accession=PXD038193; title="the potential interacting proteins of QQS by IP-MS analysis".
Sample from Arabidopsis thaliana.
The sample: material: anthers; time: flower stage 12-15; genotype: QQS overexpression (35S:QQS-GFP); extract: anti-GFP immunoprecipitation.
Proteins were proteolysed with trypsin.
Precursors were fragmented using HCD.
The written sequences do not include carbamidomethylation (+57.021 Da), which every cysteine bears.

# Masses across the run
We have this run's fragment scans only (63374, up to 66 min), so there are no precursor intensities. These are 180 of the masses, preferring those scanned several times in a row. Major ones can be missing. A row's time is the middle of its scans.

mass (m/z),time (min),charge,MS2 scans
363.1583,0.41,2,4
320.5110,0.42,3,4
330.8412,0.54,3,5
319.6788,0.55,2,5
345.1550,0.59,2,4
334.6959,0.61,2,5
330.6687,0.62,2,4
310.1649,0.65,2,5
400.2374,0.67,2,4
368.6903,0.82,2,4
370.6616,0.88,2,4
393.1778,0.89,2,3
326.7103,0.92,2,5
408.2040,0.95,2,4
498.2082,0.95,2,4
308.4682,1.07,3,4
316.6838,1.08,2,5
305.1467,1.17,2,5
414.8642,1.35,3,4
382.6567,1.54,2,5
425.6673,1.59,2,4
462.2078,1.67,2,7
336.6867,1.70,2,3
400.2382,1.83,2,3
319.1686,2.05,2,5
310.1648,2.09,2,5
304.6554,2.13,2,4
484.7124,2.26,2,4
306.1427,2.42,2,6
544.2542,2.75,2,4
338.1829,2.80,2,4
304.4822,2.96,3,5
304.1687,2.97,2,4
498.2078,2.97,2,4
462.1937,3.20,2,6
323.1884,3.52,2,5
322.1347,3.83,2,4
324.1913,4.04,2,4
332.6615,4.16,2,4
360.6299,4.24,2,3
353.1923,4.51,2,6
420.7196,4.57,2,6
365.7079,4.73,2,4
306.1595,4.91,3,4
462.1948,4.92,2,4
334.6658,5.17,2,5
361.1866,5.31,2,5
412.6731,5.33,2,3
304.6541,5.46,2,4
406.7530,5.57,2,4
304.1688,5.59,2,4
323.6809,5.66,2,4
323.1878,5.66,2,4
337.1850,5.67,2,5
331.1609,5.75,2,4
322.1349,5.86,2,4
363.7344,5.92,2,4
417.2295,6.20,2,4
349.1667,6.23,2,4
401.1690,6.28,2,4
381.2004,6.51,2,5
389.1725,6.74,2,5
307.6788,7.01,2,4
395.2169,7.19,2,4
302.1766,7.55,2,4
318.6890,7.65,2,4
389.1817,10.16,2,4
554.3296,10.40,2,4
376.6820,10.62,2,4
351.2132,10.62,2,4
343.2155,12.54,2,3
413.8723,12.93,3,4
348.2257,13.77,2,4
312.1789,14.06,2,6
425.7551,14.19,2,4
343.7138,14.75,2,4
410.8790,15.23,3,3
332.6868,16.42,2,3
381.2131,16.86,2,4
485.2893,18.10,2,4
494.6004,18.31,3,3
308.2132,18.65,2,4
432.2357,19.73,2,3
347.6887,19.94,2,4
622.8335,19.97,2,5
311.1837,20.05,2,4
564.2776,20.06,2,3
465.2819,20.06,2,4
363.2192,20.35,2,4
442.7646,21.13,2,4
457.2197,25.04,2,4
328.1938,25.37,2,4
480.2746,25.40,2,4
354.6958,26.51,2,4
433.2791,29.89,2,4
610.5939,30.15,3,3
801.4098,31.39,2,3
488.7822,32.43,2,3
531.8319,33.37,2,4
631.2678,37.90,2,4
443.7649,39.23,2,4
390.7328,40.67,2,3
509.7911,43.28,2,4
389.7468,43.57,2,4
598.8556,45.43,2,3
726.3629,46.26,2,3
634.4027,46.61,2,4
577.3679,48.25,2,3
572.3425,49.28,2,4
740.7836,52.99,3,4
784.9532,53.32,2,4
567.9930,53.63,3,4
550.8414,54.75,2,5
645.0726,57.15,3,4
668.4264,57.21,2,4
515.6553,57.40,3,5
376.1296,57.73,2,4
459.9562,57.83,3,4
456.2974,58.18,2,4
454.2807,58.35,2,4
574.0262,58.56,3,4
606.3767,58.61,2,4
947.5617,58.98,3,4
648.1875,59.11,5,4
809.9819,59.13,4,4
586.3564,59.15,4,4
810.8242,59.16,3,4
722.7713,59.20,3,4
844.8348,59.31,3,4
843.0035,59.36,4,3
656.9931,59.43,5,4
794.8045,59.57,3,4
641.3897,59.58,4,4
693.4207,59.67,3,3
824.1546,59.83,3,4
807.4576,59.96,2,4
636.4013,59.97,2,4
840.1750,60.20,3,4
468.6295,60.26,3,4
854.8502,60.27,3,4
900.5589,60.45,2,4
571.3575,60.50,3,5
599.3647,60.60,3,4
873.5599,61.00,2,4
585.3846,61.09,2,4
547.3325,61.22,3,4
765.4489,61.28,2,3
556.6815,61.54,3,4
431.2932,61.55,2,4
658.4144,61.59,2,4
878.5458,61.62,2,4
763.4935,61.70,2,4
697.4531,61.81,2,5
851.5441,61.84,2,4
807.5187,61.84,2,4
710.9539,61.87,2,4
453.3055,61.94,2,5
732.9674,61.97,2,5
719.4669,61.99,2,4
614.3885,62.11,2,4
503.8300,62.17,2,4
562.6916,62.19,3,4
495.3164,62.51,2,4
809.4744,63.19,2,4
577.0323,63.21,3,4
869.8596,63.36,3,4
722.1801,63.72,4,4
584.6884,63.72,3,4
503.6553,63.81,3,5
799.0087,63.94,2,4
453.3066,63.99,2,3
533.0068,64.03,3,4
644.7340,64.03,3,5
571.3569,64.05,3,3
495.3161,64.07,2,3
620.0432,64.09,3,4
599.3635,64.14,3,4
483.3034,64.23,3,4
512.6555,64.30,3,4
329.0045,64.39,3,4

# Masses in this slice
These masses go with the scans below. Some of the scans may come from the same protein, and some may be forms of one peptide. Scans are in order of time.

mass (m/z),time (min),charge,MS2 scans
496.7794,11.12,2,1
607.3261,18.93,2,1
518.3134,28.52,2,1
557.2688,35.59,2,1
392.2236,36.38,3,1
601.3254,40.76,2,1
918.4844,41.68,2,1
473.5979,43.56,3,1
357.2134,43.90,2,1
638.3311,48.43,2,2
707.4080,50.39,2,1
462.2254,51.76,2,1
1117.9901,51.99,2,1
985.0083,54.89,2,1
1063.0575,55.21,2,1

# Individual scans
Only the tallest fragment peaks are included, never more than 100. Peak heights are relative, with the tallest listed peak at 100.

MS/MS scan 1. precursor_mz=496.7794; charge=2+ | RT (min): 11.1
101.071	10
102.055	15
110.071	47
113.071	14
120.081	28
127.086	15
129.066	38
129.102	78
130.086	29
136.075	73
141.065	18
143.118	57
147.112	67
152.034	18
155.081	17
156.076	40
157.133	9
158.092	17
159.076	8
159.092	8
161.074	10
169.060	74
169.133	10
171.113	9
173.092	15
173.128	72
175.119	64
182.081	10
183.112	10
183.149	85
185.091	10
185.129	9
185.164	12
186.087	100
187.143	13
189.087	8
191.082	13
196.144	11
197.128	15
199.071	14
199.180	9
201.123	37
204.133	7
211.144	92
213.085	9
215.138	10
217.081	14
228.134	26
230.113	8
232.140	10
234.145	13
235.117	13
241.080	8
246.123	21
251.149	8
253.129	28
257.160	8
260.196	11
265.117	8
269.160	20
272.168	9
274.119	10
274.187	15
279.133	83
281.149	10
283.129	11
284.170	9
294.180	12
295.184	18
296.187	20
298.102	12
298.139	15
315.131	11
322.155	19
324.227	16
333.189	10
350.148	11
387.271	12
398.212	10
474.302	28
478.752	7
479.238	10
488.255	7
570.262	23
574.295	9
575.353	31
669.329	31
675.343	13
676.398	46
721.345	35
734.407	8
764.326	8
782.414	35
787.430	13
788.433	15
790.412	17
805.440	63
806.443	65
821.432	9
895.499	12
Sequences that fit:
  PLIVGDNHK (confidence 99%)
Source protein: TBCC domain-containing protein 1 (AXX17_At3g52470, A0A178VHF8)
Ions assigned:
m/z 110.071: Imm-H
m/z 129.102: y1-H2O
m/z 130.086: y1-NH3
m/z 147.112: y1
m/z 183.149: a2
m/z 211.144: b2
m/z 284.170: y2
m/z 324.227: b3
m/z 398.212: y3
m/z 570.262: y5
m/z 669.329: y6
m/z 782.414: y7
m/z 895.499: y8

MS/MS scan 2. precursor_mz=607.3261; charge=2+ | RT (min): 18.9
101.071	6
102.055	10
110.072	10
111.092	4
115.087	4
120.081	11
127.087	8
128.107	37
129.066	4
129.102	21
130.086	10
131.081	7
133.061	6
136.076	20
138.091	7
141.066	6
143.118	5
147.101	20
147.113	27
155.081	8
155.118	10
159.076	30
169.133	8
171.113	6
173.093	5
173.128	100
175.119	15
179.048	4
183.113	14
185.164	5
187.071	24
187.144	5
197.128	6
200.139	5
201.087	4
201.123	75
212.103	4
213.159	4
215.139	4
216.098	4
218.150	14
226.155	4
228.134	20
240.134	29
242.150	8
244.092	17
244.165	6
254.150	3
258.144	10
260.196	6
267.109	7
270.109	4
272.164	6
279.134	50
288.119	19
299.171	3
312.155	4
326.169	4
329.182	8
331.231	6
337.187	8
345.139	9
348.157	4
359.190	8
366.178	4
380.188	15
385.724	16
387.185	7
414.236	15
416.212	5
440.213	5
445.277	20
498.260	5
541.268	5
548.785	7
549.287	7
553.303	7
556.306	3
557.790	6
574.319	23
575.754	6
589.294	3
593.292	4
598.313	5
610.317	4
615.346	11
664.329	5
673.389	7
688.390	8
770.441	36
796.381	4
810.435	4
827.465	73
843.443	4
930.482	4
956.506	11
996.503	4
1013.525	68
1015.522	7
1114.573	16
Sequences that fit:
  VTGEGPVENLAK (confidence 99%)
Source protein: Chlorophyll a-b binding protein CP26, chloroplastic (LHCB5, Q9XF89)
Ions assigned:
m/z 102.055: Imm-E
m/z 127.087: int(GP-CO)
m/z 129.102: y1-H2O
m/z 130.086: y1-NH3
m/z 131.081: int(TG-CO)
m/z 141.066: int(TG-H2O)
m/z 147.113: y1
m/z 155.081: int(GP)
m/z 159.076: int(TG)
m/z 169.133: int(PV-CO)
m/z 173.128: a2
m/z 183.113: b2-H2O
m/z 187.071: int(GE)
m/z 197.128: int(PV)
m/z 200.139: y2-H2O
m/z 201.123: b2
m/z 216.098: int(EN-CO)
m/z 218.150: y2
m/z 228.134: int(NL)
m/z 240.134: b3-H2O
m/z 244.092: int(EN)
m/z 254.150: int(GPV)
m/z 258.144: b3
m/z 270.109: int(TGE-H2O)
m/z 288.119: int(TGE)
m/z 299.171: int(NLA)
m/z 326.169: int(PVE)
m/z 331.231: y3
m/z 345.139: int(TGEG)
m/z 359.190: a4
m/z 385.724: y7²⁺
m/z 387.185: b4
m/z 414.236: y8²⁺
m/z 440.213: int(PVEN)
m/z 445.277: y4
m/z 498.260: y10-H2O²⁺
m/z 541.268: b6
m/z 548.785: y11-H2O²⁺
m/z 549.287: y11-H2O²⁺ isotope
m/z 556.306: y5-H2O
m/z 557.790: y11²⁺
m/z 574.319: y5
m/z 598.313: precursor-H2O²⁺
m/z 673.389: y6
m/z 770.441: y7
m/z 810.435: y8-NH3
m/z 827.465: y8
m/z 956.506: y9
m/z 996.503: b10
m/z 1013.525: y10
m/z 1114.573: y11

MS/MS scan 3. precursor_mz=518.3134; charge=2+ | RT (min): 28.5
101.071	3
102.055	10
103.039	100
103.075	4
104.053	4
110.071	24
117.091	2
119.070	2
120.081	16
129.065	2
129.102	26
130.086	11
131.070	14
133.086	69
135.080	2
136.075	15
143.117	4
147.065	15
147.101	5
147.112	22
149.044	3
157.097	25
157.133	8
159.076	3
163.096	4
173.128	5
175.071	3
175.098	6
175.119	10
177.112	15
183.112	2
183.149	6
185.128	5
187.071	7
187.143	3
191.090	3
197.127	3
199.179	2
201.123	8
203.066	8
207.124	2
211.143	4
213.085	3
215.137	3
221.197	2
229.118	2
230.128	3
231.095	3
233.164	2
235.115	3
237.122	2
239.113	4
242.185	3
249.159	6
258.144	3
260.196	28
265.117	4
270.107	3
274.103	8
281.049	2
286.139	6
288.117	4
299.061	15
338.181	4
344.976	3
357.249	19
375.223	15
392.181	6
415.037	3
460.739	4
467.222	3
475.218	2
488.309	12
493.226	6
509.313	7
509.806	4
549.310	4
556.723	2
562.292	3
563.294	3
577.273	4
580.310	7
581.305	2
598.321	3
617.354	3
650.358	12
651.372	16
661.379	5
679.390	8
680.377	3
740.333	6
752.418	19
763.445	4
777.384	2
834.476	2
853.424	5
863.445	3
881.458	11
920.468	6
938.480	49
Sequences that fit:
  HTDLIVPLK (confidence 99%)
Source protein: Isopentenyl-diphosphate delta-isomerase (MDF20.5, Q9FM77)
Ions assigned:
m/z 110.071: Imm-H
m/z 129.102: y1-H2O
m/z 130.086: y1-NH3
m/z 147.112: y1
m/z 239.113: b2
m/z 242.185: y2-H2O
m/z 260.196: y2
m/z 357.249: y3
m/z 467.222: b4
m/z 509.313: precursor-H2O²⁺
m/z 509.806: precursor-NH3²⁺
m/z 562.292: b5-H2O
m/z 580.310: b5
m/z 661.379: b6-H2O
m/z 679.390: b6
Probable co-eluting peptide: VGETYLDLK, 2+, precursor 519.28. Ions: b2 157.097, b3 286.139, y3 375.223, y4 488.309, y5 651.372, y6 752.418, y7 881.458, y8 938.480

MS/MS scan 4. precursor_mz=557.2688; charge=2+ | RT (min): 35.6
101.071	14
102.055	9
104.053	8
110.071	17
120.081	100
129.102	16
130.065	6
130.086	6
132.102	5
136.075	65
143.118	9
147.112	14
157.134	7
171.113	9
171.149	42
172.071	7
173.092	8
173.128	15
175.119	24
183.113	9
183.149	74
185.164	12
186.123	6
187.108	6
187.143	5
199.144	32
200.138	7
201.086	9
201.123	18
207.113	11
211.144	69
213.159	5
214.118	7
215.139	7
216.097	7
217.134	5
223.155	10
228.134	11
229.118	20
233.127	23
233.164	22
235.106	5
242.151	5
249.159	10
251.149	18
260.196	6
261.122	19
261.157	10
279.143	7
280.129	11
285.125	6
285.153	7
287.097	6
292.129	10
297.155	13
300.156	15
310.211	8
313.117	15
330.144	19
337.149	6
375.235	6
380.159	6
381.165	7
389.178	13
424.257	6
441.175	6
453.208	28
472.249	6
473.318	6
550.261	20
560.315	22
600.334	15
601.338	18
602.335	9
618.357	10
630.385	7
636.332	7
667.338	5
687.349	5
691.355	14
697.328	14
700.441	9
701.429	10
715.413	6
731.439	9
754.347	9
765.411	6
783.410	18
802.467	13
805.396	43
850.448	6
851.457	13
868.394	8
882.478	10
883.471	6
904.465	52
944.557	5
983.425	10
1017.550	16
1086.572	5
Sequences that fit:
  HLSDPFGNNL (confidence 90%)
Source protein: Chlorophyll a-b binding protein CP26, chloroplastic (LHCB5, Q9XF89)
Ions assigned:
m/z 110.071: Imm-H
m/z 120.081: Imm-F
m/z 132.102: y1
m/z 223.155: a2
m/z 228.134: y2-H2O
m/z 229.118: y2-NH3
m/z 251.149: b2
m/z 453.208: b4
m/z 550.261: b5
m/z 697.328: b6
m/z 754.347: b7
m/z 868.394: b8

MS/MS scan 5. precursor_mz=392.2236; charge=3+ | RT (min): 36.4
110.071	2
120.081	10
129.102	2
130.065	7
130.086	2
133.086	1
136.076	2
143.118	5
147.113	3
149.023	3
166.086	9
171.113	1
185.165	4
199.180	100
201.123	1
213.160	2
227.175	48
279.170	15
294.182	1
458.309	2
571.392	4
Sequences that fit:
  GLPTHVYIFK (confidence 90%)
Source protein: Isopentenyl-diphosphate delta-isomerase (MDF20.5, Q9FM77)
Ions assigned:
m/z 110.071: Imm-H
m/z 120.081: Imm-F
m/z 129.102: y1-H2O
m/z 130.086: y1-NH3
m/z 136.076: Imm-Y
m/z 143.118: a2
m/z 147.113: y1
m/z 171.113: b2
m/z 294.182: y2

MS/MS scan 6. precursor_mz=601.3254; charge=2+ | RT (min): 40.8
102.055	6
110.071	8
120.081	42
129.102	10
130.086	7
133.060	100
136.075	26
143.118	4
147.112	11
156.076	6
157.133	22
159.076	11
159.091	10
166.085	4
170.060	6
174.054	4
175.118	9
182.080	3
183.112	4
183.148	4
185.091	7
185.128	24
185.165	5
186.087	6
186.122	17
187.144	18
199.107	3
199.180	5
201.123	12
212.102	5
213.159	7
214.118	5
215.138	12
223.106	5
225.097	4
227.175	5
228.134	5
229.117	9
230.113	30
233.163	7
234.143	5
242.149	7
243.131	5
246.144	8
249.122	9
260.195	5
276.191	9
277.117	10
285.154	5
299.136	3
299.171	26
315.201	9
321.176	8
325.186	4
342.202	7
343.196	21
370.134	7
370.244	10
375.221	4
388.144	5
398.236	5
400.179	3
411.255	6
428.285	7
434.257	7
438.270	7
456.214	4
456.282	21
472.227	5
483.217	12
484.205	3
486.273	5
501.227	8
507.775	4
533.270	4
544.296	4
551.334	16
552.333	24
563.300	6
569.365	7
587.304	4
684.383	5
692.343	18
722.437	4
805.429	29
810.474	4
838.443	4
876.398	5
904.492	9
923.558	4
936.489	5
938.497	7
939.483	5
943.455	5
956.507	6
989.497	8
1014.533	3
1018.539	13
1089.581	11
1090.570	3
Sequences that fit:
  TGALLLDGNTLN (confidence 99%)
Source protein: Chlorophyll a-b binding protein CP26, chloroplastic (LHCB5, Q9XF89)
Ions assigned:
m/z 133.060: y1
m/z 159.076: b2
m/z 212.102: b3-H2O
m/z 228.134: y2-H2O
m/z 229.117: y2-NH3
m/z 230.113: b3
m/z 242.149: int(GAL)
m/z 246.144: y2
m/z 315.201: a4
m/z 325.186: b4-H2O
m/z 342.202: int(LLD)
m/z 343.196: b4
m/z 388.144: int(DGNT)
m/z 400.179: int(LDGN)
m/z 428.285: a5
m/z 438.270: b5-H2O
m/z 456.282: b5
m/z 501.227: y5-NH3
m/z 569.365: b6
m/z 684.383: b7
m/z 938.497: b10-H2O
m/z 939.483: b10-NH3
m/z 956.507: b10

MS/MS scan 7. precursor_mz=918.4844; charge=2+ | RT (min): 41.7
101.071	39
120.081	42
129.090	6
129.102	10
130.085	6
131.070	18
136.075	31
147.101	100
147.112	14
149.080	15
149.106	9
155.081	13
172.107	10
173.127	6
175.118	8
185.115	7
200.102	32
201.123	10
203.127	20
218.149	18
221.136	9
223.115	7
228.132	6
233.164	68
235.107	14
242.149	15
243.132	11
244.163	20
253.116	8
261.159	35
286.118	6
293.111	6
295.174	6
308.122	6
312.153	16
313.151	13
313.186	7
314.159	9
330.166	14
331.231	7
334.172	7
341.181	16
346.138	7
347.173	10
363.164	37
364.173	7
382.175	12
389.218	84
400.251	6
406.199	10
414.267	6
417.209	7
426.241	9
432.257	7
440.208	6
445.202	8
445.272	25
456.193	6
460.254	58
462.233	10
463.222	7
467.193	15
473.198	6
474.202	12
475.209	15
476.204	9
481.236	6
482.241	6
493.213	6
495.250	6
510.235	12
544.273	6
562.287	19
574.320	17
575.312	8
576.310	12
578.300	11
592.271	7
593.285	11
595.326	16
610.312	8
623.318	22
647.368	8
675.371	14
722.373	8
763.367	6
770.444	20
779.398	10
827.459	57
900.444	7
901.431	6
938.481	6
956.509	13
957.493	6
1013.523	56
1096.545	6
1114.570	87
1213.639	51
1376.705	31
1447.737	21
Against scan 2, the neutral mass is about 622.32 Da heavier. Recurring here: that scan's y3, y4, y5, y7, y8, y9, y10 and y11.
Sequences that fit:
  FIQAYVTGEGPVENLAK (confidence 99%)
Source protein: Chlorophyll a-b binding protein CP26, chloroplastic (LHCB5, Q9XF89)
Ions assigned:
m/z 101.071: Imm-Q
m/z 120.081: Imm-F
m/z 129.102: y1-H2O
m/z 130.085: y1-NH3
m/z 136.075: Imm-Y
m/z 147.112: y1
m/z 155.081: int(GP)
m/z 172.107: int(QA-CO)
m/z 200.102: int(QA)
m/z 201.123: y2-NH3
m/z 218.149: y2
m/z 228.132: int(NL)
m/z 233.164: a2
m/z 235.107: int(AY)
m/z 242.149: int(IQ)
m/z 261.159: b2
m/z 313.186: int(IQA)
m/z 331.231: y3
m/z 363.164: int(QAY)
m/z 389.218: b3
m/z 432.257: a4
m/z 445.272: y4
m/z 460.254: b4
m/z 462.233: int(QAYV)
m/z 574.320: y5
m/z 595.326: a5
m/z 623.318: b5
m/z 770.444: y7
m/z 779.398: y15-H2O²⁺
m/z 827.459: y8
m/z 938.481: y9-H2O
m/z 956.509: y9
m/z 1013.523: y10
m/z 1114.570: y11
m/z 1213.639: y12
m/z 1376.705: y13
m/z 1447.737: y14

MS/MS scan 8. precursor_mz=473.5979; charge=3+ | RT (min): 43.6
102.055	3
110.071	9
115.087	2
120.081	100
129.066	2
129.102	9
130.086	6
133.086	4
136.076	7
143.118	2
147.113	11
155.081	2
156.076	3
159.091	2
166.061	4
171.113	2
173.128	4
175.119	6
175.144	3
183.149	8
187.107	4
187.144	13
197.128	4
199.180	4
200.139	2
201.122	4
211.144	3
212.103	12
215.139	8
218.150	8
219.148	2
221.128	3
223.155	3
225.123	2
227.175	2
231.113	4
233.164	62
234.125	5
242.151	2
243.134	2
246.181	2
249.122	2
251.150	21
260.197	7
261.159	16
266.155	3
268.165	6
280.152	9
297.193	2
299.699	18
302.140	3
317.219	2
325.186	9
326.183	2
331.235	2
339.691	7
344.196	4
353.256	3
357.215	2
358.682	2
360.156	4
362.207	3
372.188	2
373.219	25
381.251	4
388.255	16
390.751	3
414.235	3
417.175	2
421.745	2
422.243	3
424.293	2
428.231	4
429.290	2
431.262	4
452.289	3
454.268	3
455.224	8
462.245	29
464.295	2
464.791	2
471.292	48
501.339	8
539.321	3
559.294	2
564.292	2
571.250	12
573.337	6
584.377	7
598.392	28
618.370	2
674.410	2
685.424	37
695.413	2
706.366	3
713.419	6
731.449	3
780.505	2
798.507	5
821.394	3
Sequences that fit:
  LHPGGPFDPLGLAK (confidence 99%)
Source protein: Chlorophyll a-b binding protein CP26, chloroplastic (LHCB5, Q9XF89)
Ions assigned:
m/z 110.071: Imm-H
m/z 120.081: Imm-F
m/z 129.102: y1-H2O
m/z 130.086: y1-NH3
m/z 147.113: y1
m/z 200.139: y2-H2O
m/z 201.122: y2-NH3
m/z 212.103: int(PGG)
m/z 218.150: y2
m/z 223.155: a2
m/z 242.151: int(GLA)
m/z 251.150: b2
m/z 268.165: int(PLG)
m/z 280.152: b6²⁺
m/z 299.699: y6²⁺
m/z 331.235: y3
m/z 357.215: y7²⁺
m/z 360.156: int(PFD)
m/z 381.251: int(PLGL)
m/z 388.255: y4
m/z 417.175: int(GPFD)
m/z 421.745: y8-H2O²⁺
m/z 452.289: int(PLGLA)
m/z 462.245: b5
m/z 501.339: y5
m/z 559.294: b6
m/z 571.250: int(PGGPFD)
m/z 598.392: y6
m/z 695.413: y7-H2O
m/z 706.366: b7
m/z 713.419: y7
m/z 821.394: b8

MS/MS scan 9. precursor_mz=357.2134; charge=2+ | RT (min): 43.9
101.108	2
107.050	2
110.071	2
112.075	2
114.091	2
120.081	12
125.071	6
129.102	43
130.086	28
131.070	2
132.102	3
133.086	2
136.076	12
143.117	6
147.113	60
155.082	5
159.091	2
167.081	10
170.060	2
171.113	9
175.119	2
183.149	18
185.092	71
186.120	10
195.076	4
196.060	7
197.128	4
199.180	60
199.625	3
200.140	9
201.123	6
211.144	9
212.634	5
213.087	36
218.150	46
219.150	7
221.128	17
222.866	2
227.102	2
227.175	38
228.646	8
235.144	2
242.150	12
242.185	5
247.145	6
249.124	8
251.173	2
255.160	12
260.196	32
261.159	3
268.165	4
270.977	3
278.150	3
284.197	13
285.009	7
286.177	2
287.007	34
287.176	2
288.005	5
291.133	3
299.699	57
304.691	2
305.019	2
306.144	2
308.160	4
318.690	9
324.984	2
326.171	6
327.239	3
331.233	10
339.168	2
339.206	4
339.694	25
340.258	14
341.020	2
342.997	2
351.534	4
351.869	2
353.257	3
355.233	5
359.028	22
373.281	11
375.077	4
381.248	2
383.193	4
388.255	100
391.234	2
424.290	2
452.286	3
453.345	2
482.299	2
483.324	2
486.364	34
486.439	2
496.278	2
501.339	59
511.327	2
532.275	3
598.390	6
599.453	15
Compared with scan 8, the neutral mass is about 705.36 Da lighter. Recurring here: that scan's y1, y2, y3, y4, y5, y6 and y6²⁺.
Sequences that fit:
  DPLGLAK (confidence 99%)
Source protein: Chlorophyll a-b binding protein CP26, chloroplastic (LHCB5, Q9XF89)
Ions assigned:
m/z 101.108: Imm-K
m/z 129.102: y1-H2O
m/z 130.086: y1-NH3
m/z 143.117: int(LG-CO)
m/z 147.113: y1
m/z 171.113: int(LG)
m/z 183.149: int(PL-CO)
m/z 185.092: a2
m/z 186.120: y4-NH3²⁺
m/z 195.076: b2-H2O
m/z 200.140: y2-H2O
m/z 201.123: y2-NH3
m/z 211.144: int(PL)
m/z 213.087: b2
m/z 218.150: y2
m/z 219.150: y2 isotope
m/z 242.150: int(GLA)
m/z 251.173: y5²⁺
m/z 268.165: int(PLG)
m/z 284.197: int(LGL)
m/z 299.699: y6²⁺
m/z 308.160: b3-H2O
m/z 326.171: b3
m/z 331.233: y3
m/z 355.233: int(LGLA)
m/z 381.248: int(PLGL)
m/z 383.193: b4
m/z 388.255: y4
m/z 452.286: int(PLGLA)
m/z 496.278: b5
m/z 501.339: y5
m/z 598.390: y6

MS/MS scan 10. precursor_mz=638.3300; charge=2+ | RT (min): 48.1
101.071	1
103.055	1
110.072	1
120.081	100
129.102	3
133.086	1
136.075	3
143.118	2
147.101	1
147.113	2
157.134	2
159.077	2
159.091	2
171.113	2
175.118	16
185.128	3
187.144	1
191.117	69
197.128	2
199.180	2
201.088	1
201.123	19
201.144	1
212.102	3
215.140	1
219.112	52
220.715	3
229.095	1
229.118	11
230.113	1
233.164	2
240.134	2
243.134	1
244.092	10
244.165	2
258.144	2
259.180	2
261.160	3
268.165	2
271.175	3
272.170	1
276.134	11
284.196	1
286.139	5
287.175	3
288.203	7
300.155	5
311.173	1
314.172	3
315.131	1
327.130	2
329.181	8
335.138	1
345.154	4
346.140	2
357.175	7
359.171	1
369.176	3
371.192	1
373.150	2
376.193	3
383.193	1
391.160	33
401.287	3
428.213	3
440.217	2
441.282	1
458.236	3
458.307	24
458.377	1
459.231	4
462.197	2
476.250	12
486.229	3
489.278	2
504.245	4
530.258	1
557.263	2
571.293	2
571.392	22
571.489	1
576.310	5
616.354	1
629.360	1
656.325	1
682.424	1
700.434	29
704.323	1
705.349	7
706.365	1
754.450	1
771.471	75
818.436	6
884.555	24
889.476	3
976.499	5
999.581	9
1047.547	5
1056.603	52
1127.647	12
Sequences that fit:
  DIASALESISNR (confidence 90%)
Source protein: a variant or close relative of TBCC domain-containing protein 1 (AXX17_At3g52470, A0A178VHF8)
Ions assigned:
m/z 175.118: y1
m/z 201.123: a2
m/z 229.118: b2
m/z 300.155: b3
m/z 359.171: y3-NH3
m/z 369.176: b4-H2O
m/z 376.193: y3
m/z 440.217: b5-H2O
m/z 489.278: y4
m/z 576.310: y5
m/z 705.349: y6
m/z 818.436: y7
m/z 889.476: y8
m/z 976.499: y9
m/z 1047.547: y10
Probable co-eluting peptide: FAGDIAEIGIIR, 2+, precursor 637.86. Ions: b2 219.112, b3 276.134, y2 288.203, b4 391.160, y3 401.287, y4 458.307, b5 504.245, y5 571.392, y6 700.434, b7 704.323, y7 771.471, y8 884.555, y9 999.581, y10 1056.603, y11 1127.647

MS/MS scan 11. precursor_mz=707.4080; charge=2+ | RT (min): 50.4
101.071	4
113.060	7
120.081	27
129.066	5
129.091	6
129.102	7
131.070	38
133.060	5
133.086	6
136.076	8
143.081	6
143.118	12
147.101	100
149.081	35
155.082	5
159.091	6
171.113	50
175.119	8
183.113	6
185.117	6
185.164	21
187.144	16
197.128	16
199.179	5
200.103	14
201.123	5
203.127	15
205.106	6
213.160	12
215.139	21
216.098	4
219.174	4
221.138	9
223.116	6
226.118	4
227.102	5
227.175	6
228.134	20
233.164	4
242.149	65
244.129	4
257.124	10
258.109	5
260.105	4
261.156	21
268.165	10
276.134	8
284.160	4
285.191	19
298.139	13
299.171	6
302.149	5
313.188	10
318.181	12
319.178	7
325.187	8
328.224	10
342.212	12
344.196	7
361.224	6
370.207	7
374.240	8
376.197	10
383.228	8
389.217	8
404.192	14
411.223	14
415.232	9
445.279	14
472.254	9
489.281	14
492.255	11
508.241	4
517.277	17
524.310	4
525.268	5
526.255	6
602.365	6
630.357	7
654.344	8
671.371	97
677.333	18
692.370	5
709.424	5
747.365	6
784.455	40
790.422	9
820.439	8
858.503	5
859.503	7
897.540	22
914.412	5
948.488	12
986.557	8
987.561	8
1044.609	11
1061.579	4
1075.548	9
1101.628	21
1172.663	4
Sequences that fit:
  LGAAGFIIPEALNK (confidence 99%)
Source protein: Chlorophyll a-b binding protein CP26, chloroplastic (LHCB5, Q9XF89)
Ions assigned:
m/z 120.081: Imm-F
m/z 129.102: y1-H2O
m/z 143.118: a2
m/z 171.113: b2
m/z 200.103: int(GAA)
m/z 242.149: b3
m/z 244.129: y2-NH3
m/z 257.124: int(GAAG)
m/z 261.156: y2
m/z 276.134: int(AGF)
m/z 285.191: a4
m/z 298.139: int(PEA)
m/z 299.171: int(ALN)
m/z 313.188: b4
m/z 318.181: int(GFI)
m/z 342.212: a5
m/z 370.207: b5
m/z 374.240: y3
m/z 389.217: int(AGFI)
m/z 411.223: int(IPEA)
m/z 445.279: y4
m/z 489.281: a6
m/z 517.277: b6
m/z 525.268: int(PEALN)
m/z 602.365: a7
m/z 630.357: b7
m/z 654.344: y6-NH3
m/z 671.371: y6
m/z 784.455: y7
m/z 897.540: y8
m/z 1044.609: y9
m/z 1101.628: y10
m/z 1172.663: y11

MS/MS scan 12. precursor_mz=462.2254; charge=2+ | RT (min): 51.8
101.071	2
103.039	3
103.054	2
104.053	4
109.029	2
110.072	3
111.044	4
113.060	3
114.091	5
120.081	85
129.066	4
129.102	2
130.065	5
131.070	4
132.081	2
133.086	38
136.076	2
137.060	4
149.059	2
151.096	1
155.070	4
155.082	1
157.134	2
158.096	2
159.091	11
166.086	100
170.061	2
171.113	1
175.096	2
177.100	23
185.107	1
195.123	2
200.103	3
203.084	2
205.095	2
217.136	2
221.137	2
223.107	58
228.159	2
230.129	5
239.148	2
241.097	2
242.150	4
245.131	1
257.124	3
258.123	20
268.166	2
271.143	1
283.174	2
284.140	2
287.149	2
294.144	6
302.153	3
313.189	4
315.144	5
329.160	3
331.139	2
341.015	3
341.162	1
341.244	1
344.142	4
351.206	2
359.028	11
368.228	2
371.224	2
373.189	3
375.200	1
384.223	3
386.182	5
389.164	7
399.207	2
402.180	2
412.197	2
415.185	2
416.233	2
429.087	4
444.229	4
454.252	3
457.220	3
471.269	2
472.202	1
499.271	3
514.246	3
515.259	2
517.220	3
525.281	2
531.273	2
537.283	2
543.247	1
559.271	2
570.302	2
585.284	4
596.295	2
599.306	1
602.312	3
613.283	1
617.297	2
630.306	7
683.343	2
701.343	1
Sequences that fit:
  WAMLGAAGF (confidence 99%)
Source protein: Chlorophyll a-b binding protein CP26, chloroplastic (LHCB5, Q9XF89)
Ions assigned:
m/z 101.071: int(GA-CO)
m/z 104.053: Imm-M
m/z 120.081: Imm-F
m/z 129.066: int(GA)
m/z 159.091: Imm-W
m/z 166.086: y1
m/z 171.113: int(LG)
m/z 200.103: int(GAA)
m/z 203.084: int(AM)
m/z 205.095: y2-H2O
m/z 217.136: int(ML-CO)
m/z 223.107: y2
m/z 230.129: a2
m/z 242.150: int(LGA)
m/z 245.131: int(ML)
m/z 257.124: int(GAAG)
m/z 258.123: b2
m/z 294.144: y3
m/z 302.153: int(MLG)
m/z 313.189: int(LGAA)
m/z 373.189: int(AMLG)
m/z 389.164: b3
m/z 531.273: a5
m/z 559.271: b5
m/z 602.312: a6
m/z 630.306: b6
m/z 701.343: b7

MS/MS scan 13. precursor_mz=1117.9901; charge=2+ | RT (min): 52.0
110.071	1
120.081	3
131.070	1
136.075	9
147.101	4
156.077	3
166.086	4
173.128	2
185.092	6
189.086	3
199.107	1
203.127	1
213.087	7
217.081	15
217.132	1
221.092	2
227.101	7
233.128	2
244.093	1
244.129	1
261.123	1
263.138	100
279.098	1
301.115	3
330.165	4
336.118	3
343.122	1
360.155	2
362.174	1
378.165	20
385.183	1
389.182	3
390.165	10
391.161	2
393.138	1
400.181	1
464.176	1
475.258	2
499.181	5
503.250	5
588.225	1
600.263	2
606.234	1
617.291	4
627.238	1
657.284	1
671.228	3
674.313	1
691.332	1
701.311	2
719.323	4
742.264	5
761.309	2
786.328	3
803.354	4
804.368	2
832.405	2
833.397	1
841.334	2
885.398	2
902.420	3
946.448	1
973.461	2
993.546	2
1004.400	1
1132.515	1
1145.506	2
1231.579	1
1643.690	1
Sequences that fit:
  SEIPEYLNGEVAGDYGYDPF (confidence 99%)
Source protein: Chlorophyll a-b binding protein CP26, chloroplastic (LHCB5, Q9XF89)
Ions assigned:
m/z 120.081: Imm-F
m/z 136.075: Imm-Y
m/z 166.086: y1
m/z 185.092: int(DP-CO)
m/z 189.086: a2
m/z 199.107: int(PE-CO)
m/z 213.087: int(DP)
m/z 217.081: b2
m/z 221.092: int(YG)
m/z 227.101: int(PE)
m/z 244.093: int(AGD)
m/z 263.138: y2
m/z 279.098: int(DY)
m/z 301.115: int(NGE)
m/z 330.165: b3
m/z 336.118: int(GDY)
m/z 360.155: y3-H2O
m/z 378.165: y3
m/z 390.165: int(PEY)
m/z 393.138: int(GDYG)
m/z 400.181: int(NGEV)
m/z 499.181: int(DYGY)
m/z 503.250: int(IPEY)
m/z 617.291: int(PEYLN)
m/z 674.313: int(PEYLNG)
m/z 691.332: a6
m/z 701.311: b6-H2O
m/z 719.323: b6
m/z 761.309: y6
m/z 832.405: b7
m/z 946.448: b8
m/z 1004.400: y9
m/z 1132.515: b10
m/z 1231.579: b11

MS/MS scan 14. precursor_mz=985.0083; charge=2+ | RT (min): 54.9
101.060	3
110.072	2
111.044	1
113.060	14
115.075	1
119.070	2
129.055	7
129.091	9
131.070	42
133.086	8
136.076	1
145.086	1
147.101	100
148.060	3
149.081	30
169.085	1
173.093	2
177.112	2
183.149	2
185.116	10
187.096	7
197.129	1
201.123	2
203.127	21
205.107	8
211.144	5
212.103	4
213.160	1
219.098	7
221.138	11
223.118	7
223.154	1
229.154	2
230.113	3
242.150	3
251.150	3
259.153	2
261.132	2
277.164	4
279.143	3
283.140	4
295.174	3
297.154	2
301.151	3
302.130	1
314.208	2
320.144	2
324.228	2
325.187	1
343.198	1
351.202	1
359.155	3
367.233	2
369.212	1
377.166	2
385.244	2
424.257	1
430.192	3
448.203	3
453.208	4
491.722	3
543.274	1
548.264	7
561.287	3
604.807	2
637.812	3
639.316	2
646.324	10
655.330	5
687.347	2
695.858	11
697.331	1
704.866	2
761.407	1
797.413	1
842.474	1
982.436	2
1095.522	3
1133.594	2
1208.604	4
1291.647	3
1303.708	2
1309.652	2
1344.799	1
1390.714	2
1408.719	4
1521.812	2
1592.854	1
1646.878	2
Against scan 4, the neutral mass is about 855.48 Da heavier. Shared peaks include scan 4's b2, b4 and b6.
Sequences that fit:
  HLSDPFGNNLLTVIAGTAE (confidence 99%)
Source protein: Chlorophyll a-b binding protein CP26, chloroplastic (LHCB5, Q9XF89)
Ions assigned:
m/z 110.072: Imm-H
m/z 148.060: y1
m/z 212.103: int(AGT-H2O)
m/z 219.098: y2
m/z 223.154: a2
m/z 230.113: int(AGT)
m/z 242.150: int(IAG)
m/z 251.150: b2
m/z 301.151: int(AGTA)
m/z 314.208: int(LTV)
m/z 320.144: y3
m/z 343.198: int(IAGT)
m/z 359.155: y4-H2O
m/z 377.166: y4
m/z 385.244: int(TVIA)
m/z 430.192: y5-H2O
m/z 448.203: y5
m/z 453.208: b4
m/z 491.722: b9²⁺
m/z 543.274: y6-H2O
m/z 548.264: b10²⁺
m/z 561.287: y6
m/z 604.807: b11²⁺
m/z 646.324: b12-H2O²⁺
m/z 655.330: b12²⁺
m/z 695.858: b13-H2O²⁺
m/z 697.331: b6
m/z 704.866: b13²⁺
m/z 761.407: y8
m/z 982.436: b9
m/z 1095.522: b10
m/z 1208.604: b11
m/z 1291.647: b12-H2O
m/z 1309.652: b12
m/z 1390.714: b13-H2O
m/z 1408.719: b13
m/z 1521.812: b14
m/z 1592.854: b15

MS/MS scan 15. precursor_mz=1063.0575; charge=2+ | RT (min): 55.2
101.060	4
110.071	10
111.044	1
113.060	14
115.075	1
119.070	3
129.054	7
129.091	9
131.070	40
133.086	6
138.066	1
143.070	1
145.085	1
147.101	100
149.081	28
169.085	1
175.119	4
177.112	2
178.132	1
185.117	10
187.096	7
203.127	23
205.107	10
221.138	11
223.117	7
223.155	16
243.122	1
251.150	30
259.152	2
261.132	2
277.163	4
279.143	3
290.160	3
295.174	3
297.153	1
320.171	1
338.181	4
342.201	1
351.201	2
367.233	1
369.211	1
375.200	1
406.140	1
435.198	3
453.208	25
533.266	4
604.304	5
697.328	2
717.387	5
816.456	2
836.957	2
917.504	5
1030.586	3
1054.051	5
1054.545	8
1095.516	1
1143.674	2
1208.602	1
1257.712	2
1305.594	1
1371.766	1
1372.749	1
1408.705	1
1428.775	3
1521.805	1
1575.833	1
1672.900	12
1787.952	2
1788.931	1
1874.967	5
Relative to scan 14, the neutral mass is about 156.10 Da heavier. The peaks in common include scan 14's b2, b4, b6, b10, b11, b13 and b14. Shifted by that mass: that scan's y2 to 375.200 (y3 here), y4 to 533.266 (y5 here), y5 to 604.304 (y6 here), y6 to 717.387 (y7 here), y8 to 917.504 (y9 here).
Sequences that fit:
  HLSDPFGNNLLTVIAGTAER (confidence 99%)
Source protein: Chlorophyll a-b binding protein CP26, chloroplastic (LHCB5, Q9XF89)
Ions assigned:
m/z 110.071: Imm-H
m/z 175.119: y1
m/z 223.155: a2
m/z 251.150: b2
m/z 320.171: b3-H2O
m/z 338.181: b3
m/z 375.200: y3
m/z 435.198: b4-H2O
m/z 453.208: b4
m/z 533.266: y5
m/z 604.304: y6
m/z 697.328: b6
m/z 717.387: y7
m/z 816.456: y8
m/z 836.957: y16²⁺
m/z 917.504: y9
m/z 1030.586: y10
m/z 1054.051: precursor-H2O²⁺
m/z 1054.545: precursor-NH3²⁺
m/z 1095.516: b10
m/z 1143.674: y11
m/z 1208.602: b11
m/z 1257.712: y12
m/z 1371.766: y13
m/z 1408.705: b13
m/z 1428.775: y14
m/z 1521.805: b14
m/z 1575.833: y15
m/z 1672.900: y16
m/z 1874.967: y18

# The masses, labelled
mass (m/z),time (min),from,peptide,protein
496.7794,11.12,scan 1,PLIVGDNHK,TBCC domain-containing protein 1 (A0A178VHF8)
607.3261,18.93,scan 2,VTGEGPVENLAK,LHCB5
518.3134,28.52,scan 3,HTDLIVPLK,MDF20.5
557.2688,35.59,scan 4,HLSDPFGNNL,LHCB5
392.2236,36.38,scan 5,GLPTHVYIFK,MDF20.5
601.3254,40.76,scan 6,TGALLLDGNTLN,LHCB5
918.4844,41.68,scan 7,FIQAYVTGEGPVENLAK,LHCB5
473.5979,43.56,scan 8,LHPGGPFDPLGLAK,LHCB5
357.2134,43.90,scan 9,DPLGLAK,LHCB5
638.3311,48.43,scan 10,DIASALESISNR,a variant or close relative of TBCC domain-containing protein 1 (A0A178VHF8)
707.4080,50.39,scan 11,LGAAGFIIPEALNK,LHCB5
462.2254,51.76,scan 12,WAMLGAAGF,LHCB5
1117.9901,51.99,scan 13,SEIPEYLNGEVAGDYGYDPF,LHCB5
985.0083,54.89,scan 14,HLSDPFGNNLLTVIAGTAE,LHCB5
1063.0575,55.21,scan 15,HLSDPFGNNLLTVIAGTAER,LHCB5

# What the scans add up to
- Scans 1 and 10: 2 peptides of TBCC domain-containing protein 1 (AXX17_At3g52470, A0A178VHF8) or of its close relatives.
- Scans 2, 4, 6, 7, 8, 9, 11, 12, 13, 14 and 15: 11 peptides of Chlorophyll a-b binding protein CP26, chloroplastic (LHCB5, Q9XF89). These scans cover residues 79-98, 120-136, 150-161, 200-213 and 240-276 of its 280 residues.
- Scans 3 and 5: 2 peptides of Isopentenyl-diphosphate delta-isomerase (MDF20.5, Q9FM77). These scans cover residues 147-155 and 205-214 of its 329 residues.